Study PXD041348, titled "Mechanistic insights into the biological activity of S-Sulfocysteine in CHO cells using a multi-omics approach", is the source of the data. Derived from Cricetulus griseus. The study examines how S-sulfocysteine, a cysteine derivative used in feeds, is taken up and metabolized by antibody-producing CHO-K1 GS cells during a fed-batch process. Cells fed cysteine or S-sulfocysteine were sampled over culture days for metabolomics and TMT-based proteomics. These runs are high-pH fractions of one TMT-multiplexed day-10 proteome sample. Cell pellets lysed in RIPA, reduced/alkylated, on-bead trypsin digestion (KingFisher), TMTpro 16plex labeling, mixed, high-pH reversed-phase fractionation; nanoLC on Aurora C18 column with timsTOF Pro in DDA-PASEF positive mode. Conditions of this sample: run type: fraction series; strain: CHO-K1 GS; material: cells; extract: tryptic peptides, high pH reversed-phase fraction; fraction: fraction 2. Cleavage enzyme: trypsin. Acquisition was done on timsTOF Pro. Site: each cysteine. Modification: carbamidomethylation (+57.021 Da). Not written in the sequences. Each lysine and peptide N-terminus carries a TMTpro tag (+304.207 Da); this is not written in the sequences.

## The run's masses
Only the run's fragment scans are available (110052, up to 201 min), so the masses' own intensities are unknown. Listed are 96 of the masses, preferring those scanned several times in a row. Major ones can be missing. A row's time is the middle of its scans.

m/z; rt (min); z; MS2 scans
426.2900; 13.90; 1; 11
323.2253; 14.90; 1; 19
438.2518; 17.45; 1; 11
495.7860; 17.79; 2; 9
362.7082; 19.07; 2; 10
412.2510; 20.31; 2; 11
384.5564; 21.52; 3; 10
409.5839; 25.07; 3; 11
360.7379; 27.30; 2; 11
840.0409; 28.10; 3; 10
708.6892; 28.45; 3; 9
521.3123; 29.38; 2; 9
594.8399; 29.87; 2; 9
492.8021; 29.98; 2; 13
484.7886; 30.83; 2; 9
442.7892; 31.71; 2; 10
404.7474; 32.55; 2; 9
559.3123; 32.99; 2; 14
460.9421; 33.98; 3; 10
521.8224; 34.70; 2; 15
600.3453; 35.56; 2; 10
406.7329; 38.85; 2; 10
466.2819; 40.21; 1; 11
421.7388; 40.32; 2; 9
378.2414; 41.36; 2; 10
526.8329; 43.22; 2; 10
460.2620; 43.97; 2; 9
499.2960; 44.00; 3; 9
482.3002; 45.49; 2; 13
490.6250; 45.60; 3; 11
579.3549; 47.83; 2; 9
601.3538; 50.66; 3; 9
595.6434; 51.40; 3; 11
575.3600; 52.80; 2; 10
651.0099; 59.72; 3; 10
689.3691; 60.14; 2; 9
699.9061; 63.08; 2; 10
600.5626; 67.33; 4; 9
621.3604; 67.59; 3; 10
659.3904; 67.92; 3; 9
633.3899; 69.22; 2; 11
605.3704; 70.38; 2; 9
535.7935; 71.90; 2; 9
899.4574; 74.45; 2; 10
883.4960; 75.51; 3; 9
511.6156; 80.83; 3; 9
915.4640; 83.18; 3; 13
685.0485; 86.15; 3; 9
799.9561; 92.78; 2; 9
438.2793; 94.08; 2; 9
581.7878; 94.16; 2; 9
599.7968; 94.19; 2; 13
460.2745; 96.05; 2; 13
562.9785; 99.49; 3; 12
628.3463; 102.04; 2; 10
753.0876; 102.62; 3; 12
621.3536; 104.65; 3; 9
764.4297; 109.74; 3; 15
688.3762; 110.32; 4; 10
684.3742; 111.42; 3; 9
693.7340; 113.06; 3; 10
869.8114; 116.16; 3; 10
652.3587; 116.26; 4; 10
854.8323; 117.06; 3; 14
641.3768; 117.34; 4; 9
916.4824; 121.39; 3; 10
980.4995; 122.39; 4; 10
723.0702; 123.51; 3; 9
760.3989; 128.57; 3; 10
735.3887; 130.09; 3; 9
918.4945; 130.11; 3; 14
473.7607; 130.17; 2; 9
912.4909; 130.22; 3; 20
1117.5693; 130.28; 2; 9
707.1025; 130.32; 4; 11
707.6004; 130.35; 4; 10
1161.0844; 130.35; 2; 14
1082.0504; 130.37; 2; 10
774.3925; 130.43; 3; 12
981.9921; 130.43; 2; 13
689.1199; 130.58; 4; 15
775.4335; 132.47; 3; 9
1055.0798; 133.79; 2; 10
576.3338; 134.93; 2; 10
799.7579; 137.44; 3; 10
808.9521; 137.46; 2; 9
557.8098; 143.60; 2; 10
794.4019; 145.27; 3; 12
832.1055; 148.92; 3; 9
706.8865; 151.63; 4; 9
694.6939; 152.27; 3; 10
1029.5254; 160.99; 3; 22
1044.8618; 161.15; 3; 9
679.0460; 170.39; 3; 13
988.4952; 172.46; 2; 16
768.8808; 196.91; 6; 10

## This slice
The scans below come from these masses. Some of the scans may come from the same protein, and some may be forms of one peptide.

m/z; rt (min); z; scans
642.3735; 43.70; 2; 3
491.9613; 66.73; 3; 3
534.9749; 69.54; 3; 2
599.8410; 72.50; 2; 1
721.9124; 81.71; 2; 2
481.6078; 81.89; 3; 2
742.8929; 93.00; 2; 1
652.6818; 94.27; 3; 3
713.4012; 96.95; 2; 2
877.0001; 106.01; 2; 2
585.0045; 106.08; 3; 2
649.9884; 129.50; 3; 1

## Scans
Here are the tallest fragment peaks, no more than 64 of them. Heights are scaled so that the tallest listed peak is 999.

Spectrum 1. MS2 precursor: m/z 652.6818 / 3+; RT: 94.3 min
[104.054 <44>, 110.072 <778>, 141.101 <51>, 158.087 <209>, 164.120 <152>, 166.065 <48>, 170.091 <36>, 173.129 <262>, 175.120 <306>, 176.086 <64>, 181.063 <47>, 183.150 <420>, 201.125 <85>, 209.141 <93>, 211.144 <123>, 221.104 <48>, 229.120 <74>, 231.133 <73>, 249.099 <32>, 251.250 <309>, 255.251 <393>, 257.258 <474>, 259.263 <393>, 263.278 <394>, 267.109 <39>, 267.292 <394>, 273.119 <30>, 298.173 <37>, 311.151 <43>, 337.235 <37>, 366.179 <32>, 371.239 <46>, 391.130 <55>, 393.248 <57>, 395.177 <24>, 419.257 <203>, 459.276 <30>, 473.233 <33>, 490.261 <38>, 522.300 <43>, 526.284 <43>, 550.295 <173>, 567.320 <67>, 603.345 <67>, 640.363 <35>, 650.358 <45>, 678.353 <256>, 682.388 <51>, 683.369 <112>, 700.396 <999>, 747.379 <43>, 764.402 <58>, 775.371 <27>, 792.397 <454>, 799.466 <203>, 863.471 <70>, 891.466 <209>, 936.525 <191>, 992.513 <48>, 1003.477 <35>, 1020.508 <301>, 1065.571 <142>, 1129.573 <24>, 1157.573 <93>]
Ions assigned: 175.120 [y1 +R] | 490.261 [y4 +SLD] | 603.345 [y5 +L] | 700.396 [y6 +P] | 799.466 [y7 +V] | 936.525 [y8 +H] | 1065.571 [y9 +E] | 419.257 [b1 +N] | 550.295 [b2 +M] | 678.353 [b3 +Q] | 792.397 [b4 +N] | 891.466 [b5 +V] | 1020.508 [b6 +E] | 1157.573 [b7 +H] | 273.119 [y2-NH3] | 473.233 [y4-NH3] | 682.388 [y6-H2O] | 683.369 [y6-NH3] | 775.371 [b4-NH3] | 1003.477 [b6-NH3] | 522.300 [a2] | 650.358 [a3] | 764.402 [a4] | 863.471 [a5] | 992.513 [a6] | 1129.573 [a7] | 173.129 [LS-CO internal] | 183.150 [PL-CO internal] | 201.125 [LS internal] | 211.144 [PL internal] | 229.120 [VE internal] | 249.099 [EH-H2O internal] | 267.109 [EH internal] | 298.173 [PLS internal] | 366.179 [VEH internal] | 526.284 [PLSLD internal] | 104.054 [M immonium] | 110.072 [H immonium]
Top candidate: NMQNVEHVPLSLDR, 0.99

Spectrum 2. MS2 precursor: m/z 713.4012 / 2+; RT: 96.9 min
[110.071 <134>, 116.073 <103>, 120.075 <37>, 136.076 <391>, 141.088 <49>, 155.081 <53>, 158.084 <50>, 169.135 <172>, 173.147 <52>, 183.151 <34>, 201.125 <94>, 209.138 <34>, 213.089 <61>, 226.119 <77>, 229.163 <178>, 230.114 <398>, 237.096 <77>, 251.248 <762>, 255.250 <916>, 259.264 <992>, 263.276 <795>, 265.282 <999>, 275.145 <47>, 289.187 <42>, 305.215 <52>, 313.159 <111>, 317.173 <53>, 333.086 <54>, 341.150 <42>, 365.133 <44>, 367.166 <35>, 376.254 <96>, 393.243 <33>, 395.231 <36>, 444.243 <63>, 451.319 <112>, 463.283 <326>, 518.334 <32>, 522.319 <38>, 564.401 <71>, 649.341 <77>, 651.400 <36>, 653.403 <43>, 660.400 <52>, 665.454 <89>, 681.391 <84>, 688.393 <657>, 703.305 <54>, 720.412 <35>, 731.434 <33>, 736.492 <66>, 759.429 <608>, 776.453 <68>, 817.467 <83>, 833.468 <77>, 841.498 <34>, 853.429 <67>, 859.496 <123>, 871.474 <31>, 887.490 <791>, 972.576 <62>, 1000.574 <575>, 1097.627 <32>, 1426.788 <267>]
Ions assigned: 230.114 [y2 +PN] | 376.254 [b1 +A] | 463.283 [b2 +S] | 688.393 [b4 +PQ] | 759.429 [b5 +A] | 887.490 [b6 +Q] | 1000.574 [b7 +L] | 1097.627 [b8 +P] | 213.089 [y2-NH3] | 660.400 [a4] | 731.434 [a5] | 859.496 [a6] | 972.576 [a7] | 305.215 [cleaved tag]
Top candidate: ASPQAQLPVPN, 0.99

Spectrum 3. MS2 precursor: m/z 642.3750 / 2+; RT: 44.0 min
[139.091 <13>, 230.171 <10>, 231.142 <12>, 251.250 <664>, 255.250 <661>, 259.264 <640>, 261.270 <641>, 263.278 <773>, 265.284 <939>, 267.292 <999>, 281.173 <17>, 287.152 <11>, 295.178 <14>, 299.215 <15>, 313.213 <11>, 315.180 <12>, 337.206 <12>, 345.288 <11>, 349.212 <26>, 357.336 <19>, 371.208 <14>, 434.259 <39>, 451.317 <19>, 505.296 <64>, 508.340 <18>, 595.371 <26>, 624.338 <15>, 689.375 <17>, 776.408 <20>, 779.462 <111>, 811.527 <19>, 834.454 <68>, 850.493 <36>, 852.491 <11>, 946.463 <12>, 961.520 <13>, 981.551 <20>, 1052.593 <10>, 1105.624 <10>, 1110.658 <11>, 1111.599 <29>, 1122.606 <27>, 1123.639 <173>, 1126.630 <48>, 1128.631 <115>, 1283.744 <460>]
Ions assigned: 451.317 [y1 +K] | 508.340 [y2 +G] | 595.371 [y3 +S] | 779.462 [y5 +PS] | 850.493 [y6 +A] | 434.259 [b1 +E] | 505.296 [b2 +A] | 689.375 [b4 +PS] | 776.408 [b5 +S] | 1283.744 [precursor]
Top candidate: EAPSSGK, 0.90

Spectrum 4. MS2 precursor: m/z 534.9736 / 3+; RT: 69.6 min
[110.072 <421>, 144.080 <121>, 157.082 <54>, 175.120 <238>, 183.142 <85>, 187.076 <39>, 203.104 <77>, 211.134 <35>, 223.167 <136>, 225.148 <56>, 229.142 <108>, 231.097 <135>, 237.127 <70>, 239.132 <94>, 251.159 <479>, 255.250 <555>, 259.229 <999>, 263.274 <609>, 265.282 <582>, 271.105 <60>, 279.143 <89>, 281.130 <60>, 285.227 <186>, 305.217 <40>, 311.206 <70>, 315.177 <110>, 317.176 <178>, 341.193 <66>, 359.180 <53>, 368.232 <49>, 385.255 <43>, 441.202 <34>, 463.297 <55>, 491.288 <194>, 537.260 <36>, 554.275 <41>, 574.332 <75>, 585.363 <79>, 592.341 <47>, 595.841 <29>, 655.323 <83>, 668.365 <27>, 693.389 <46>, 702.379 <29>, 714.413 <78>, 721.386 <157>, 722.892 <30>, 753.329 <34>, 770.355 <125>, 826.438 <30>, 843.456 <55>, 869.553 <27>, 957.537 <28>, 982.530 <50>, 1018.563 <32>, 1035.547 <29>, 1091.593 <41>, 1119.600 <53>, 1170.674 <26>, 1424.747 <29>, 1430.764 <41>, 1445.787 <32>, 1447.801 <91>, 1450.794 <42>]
Ions assigned: 175.120 [y1 +R] | 385.255 [y3 +PL] | 585.363 [y5 +TV] | 714.413 [y6 +E] | 843.456 [y7 +E] | 491.288 [b2 +EG] | 1018.563 [b6] | 1119.600 [b7 +T] | 368.232 [y3-NH3] | 826.438 [y7-NH3] | 982.530 [y8-NH3] | 305.217 [cleaved tag]
Top candidate: EGIREETVPLR, 0.90

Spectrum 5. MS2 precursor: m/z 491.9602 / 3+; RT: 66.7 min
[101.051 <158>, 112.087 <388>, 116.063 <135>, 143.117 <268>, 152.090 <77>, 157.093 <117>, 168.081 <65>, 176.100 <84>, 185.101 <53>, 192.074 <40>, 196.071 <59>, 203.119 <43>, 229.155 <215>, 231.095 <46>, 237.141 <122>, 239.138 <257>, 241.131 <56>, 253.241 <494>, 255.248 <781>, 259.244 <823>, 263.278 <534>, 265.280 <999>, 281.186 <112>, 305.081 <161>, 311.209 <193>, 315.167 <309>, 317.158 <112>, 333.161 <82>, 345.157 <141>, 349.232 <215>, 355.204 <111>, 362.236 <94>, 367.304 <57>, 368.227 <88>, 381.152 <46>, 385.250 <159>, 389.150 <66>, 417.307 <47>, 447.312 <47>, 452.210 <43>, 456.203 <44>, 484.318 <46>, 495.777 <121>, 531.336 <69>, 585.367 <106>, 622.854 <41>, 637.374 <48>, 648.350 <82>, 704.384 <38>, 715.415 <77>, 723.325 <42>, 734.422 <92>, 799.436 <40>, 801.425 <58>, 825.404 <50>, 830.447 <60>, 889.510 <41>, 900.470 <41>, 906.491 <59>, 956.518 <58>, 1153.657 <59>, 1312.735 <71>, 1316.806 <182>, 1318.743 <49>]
Relative to scan 4, the neutral mass is about 129.04 Da lighter. Shared peaks include scan 4's y3 and y5. Moved by the same mass: scan 4's b6 to 889.510 (b5 here).
Ions assigned: 385.250 [y3 +PLR] | 484.318 [y4 +V] | 585.367 [y5 +T] | 362.236 [b1 +G] | 889.510 [b5] | 495.777 [b6^2+ +T] | 368.227 [y3-NH3] | 112.087 [R-NH3 immonium]
Top candidate: GIREETVPLR, 0.55; none of these, 0.45

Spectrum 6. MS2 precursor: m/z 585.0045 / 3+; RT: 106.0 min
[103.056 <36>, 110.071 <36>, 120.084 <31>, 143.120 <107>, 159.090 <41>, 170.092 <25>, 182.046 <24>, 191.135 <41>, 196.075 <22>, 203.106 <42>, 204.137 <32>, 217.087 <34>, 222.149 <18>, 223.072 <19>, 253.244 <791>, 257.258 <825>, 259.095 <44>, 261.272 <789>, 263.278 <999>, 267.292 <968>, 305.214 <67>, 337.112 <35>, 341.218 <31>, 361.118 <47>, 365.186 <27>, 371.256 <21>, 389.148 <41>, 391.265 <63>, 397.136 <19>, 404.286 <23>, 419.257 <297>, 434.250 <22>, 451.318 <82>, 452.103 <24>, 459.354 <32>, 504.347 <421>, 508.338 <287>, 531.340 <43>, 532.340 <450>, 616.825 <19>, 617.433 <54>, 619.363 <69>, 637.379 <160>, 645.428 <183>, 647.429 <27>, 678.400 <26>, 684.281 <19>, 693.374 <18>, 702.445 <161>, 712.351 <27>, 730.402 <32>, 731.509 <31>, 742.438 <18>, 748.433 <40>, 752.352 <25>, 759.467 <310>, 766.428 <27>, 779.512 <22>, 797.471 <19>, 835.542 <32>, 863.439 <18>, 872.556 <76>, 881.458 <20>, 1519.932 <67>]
Ions assigned: 451.318 [y1 +K] | 508.338 [y2 +G] | 637.379 [y3 +E] | 766.428 [y4 +E] | 881.458 [y5 +D] | 419.257 [b1 +N] | 532.340 [b2 +I] | 645.428 [b3 +I] | 702.445 [b4 +G] | 759.467 [b5 +G] | 872.556 [b6 +L] | 619.363 [y3-H2O] | 863.439 [y5-H2O] | 742.438 [b5-NH3] | 391.265 [a1] | 504.347 [a2] | 617.433 [a3] | 341.218 [IIGG internal] | 305.214 [cleaved tag]
Top candidate: NIIGGLDEEGK, 0.99

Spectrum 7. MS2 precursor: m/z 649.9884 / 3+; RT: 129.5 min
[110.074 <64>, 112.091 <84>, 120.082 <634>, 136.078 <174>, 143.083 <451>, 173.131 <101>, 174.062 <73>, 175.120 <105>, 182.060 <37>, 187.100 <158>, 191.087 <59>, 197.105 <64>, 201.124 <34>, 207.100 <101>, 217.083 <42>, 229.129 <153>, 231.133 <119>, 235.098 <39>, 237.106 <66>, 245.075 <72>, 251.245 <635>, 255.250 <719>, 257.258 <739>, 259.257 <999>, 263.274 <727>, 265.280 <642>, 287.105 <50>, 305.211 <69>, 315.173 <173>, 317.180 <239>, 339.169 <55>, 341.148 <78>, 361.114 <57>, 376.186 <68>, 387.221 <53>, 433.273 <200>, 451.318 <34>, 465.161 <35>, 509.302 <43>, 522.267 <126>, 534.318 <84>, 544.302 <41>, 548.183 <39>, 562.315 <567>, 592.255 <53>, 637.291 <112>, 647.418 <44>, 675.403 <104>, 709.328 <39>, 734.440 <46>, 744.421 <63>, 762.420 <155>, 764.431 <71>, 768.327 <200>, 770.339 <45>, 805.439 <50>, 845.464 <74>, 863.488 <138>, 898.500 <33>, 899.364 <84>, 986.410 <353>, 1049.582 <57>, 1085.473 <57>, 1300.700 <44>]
Ions assigned: 175.120 [y1 +R] | 522.267 [y4 +EFA] | 637.291 [y5 +D] | 768.327 [y6 +M] | 899.364 [y7 +M] | 986.410 [y8 +S] | 1085.473 [y9 +V] | 433.273 [b1 +Q] | 562.315 [b2 +E] | 675.403 [b3 +L] | 762.420 [b4 +S] | 863.488 [b5 +T] | 1049.582 [b7 +VS] | 229.129 [y2-NH3] | 544.302 [b2-H2O] | 744.421 [b4-H2O] | 845.464 [b5-H2O] | 534.318 [a2] | 734.440 [a4] | 120.082 [F immonium]
Top candidate: QELSTVSMMDEFAR, 0.99

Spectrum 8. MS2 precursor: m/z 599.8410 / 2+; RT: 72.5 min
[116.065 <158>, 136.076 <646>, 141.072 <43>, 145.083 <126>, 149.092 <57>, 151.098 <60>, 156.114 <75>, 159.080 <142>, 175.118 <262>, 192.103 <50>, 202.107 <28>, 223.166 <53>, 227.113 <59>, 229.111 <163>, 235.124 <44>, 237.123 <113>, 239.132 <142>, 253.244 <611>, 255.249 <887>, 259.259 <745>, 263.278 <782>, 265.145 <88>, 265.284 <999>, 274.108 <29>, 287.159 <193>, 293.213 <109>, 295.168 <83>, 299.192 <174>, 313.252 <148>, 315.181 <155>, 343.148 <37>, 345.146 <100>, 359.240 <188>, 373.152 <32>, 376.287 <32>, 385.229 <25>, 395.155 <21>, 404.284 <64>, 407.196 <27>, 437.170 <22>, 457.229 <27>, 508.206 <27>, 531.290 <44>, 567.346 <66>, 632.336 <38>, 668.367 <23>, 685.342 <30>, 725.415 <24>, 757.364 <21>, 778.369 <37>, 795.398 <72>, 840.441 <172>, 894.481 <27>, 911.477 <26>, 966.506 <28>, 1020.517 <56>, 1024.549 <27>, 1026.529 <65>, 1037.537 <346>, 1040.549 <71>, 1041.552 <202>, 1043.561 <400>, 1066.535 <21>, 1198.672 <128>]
Ions assigned: 175.118 [y1 +R] | 359.240 [y3 +AL] | 531.290 [y5 +GD] | 632.336 [y6 +T] | 795.398 [y7 +Y] | 404.284 [b1 +V] | 567.346 [b2 +Y] | 725.415 [b4 +TG] | 840.441 [b5 +D] | 911.477 [b6 +A] | 778.369 [y7-NH3] | 376.287 [a1] | 1198.672 [precursor] | 136.076 [Y immonium]
Top candidate: VYTGDALR, 0.90

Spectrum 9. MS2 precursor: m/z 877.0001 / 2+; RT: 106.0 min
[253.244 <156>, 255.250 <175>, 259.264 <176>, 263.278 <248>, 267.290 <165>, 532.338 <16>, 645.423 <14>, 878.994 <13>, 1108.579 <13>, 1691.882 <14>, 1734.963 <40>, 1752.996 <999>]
Ions assigned: 1108.579 [y8] | 532.338 [b2 +NI] | 645.423 [b3 +I] | 1752.996 [precursor]
Top candidate: NIIGGLDEEGK, 0.60; none of these, 0.40

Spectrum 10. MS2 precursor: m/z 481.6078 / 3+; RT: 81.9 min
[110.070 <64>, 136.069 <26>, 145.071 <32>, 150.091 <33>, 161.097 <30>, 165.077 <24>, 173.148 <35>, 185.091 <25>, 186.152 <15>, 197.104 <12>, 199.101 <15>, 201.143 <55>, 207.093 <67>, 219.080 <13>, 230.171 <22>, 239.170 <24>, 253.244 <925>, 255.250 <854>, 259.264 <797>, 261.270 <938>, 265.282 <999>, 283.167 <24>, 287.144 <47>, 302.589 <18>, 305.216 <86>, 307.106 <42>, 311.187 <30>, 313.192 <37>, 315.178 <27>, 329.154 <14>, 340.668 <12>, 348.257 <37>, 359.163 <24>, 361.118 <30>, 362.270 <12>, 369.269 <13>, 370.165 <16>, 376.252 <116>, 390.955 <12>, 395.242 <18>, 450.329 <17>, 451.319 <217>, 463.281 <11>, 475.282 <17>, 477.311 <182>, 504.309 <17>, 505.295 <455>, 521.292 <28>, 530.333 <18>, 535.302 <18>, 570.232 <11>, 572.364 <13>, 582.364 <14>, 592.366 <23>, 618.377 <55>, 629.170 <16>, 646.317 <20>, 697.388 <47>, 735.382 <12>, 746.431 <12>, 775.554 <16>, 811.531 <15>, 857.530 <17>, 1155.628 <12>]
Ions assigned: 451.319 [y1 +K] | 582.364 [y2 +M] | 697.388 [y3 +D] | 376.252 [b1 +A] | 505.295 [b2 +E] | 618.377 [b3 +I] | 746.431 [b4 +Q] | 283.167 [y2-NH3^2+] | 348.257 [a1] | 305.216 [cleaved tag]
Top candidate: AEIQDMK, 0.90

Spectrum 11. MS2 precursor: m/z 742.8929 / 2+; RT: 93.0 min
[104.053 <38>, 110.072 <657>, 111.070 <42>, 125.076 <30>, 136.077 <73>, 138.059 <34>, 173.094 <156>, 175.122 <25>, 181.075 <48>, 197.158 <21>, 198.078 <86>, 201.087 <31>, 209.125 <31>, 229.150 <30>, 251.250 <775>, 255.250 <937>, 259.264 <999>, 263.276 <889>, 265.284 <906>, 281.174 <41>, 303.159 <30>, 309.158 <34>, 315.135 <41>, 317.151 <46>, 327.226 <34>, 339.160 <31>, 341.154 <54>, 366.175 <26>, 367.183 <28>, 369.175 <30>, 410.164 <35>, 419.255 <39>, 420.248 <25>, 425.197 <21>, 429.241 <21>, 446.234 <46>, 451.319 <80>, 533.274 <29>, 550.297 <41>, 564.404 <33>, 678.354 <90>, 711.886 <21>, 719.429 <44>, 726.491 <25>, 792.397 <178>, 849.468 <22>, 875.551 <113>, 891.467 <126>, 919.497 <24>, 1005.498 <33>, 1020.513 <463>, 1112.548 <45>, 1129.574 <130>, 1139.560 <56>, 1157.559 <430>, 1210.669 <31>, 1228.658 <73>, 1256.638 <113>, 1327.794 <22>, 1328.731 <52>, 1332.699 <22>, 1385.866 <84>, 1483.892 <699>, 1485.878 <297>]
Against scan 1, this peptide measures about 471.25 Da lighter. The peaks in common include that scan's b1, b2, b3, b4, b5, b6 and b7.
Ions assigned: 419.255 [b1 +N] | 550.297 [b2 +M] | 678.354 [b3 +Q] | 792.397 [b4 +N] | 891.467 [b5 +V] | 1020.513 [b6 +E] | 1157.559 [b7 +H] | 1256.638 [b8 +V] | 533.274 [b2-NH3] | 1139.560 [b7-H2O] | 1129.574 [a7] | 366.175 [VEH internal] | 104.053 [M immonium] | 110.072 [H immonium]
Top candidate: NMQNVEHVPL, 0.99

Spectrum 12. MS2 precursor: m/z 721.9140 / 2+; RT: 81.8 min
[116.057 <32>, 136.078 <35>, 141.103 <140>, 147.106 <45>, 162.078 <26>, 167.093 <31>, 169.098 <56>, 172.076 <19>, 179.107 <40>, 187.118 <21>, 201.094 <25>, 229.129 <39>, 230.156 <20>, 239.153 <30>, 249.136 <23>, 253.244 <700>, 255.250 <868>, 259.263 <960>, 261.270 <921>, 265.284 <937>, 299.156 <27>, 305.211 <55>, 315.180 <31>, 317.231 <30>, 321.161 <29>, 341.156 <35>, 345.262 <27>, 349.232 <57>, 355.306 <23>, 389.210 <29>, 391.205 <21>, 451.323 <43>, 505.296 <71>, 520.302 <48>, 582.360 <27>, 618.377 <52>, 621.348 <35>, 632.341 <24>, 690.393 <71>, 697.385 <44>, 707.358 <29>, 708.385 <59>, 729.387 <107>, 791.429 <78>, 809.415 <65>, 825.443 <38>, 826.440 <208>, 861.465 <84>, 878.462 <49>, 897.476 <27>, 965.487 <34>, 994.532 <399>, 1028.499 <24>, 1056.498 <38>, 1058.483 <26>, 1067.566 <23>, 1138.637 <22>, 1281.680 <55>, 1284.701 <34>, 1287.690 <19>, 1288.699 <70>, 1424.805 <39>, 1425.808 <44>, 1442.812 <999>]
Same neutral mass as scan 10, in a different charge state and at about the same time. Shared peaks include scan 10's b2, b3, y1, y2 and y3.
Ions assigned: 451.323 [y1 +K] | 582.360 [y2 +M] | 697.385 [y3 +D] | 825.443 [y4 +Q] | 1067.566 [y6 +EI] | 505.296 [b2 +AE] | 618.377 [b3 +I] | 861.465 [b5 +QD] | 1442.812 [precursor]
Top candidate: AEIQDMK, 0.90
Probable second peptide in the scan: SQTSTSCLPAPPAESVAR, charge 3, m/z 721.71; its peaks: 520.302 [b2] | 621.348 [b3] | 708.385 [b4] | 729.387 [y7] | 826.440 [y8] | 897.476 [y9] | 994.532 [y10] | 1056.498 [b7]

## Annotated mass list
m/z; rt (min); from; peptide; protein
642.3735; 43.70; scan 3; EAPSSGK; Kri1
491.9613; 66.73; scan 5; GIREETVPLR (uncertain); Psmb1, if the peptide is right
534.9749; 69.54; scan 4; EGIREETVPLR; Psmb1
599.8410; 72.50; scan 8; VYTGDALR; Psmb1
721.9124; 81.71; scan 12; AEIQDMK; Guided entry of tail-anchored proteins factor 1 (A0A061I4G0)
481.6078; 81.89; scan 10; AEIQDMK; Guided entry of tail-anchored proteins factor 1 (A0A061I4G0)
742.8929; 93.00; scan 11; NMQNVEHVPL; Psmb1
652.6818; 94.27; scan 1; NMQNVEHVPLSLDR; Psmb1
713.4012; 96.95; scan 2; ASPQAQLPVPN; Kri1
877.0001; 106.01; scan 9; NIIGGLDEEGK (uncertain); Psmb1, if the peptide is right
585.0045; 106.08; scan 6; NIIGGLDEEGK; Psmb1
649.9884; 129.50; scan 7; QELSTVSMMDEFAR; Guided entry of tail-anchored proteins factor 1 (A0A061I4G0)

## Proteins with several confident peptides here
- Scans 1, 4, 6, 8 and 11: 5 peptides of Proteasome subunit beta (Psmb1, A0A8C2LRC0). These scans cover residues 135-145, 184-197, 214-221 and 228-238 of its 240 residues. Scans 5 and 9 may belong here too.
- Scans 2 and 3: 2 peptides of Protein KRI1 homolog (Kri1, A0A9J7FT97). These scans cover residues 481-487 and 621-631 of its 714 residues.
- Scans 7, 10 and 12: 2 peptides of Guided entry of tail-anchored proteins factor 1 (H671_4g12298, A0A061I4G0). These scans cover residues 45-65 of its 168 residues.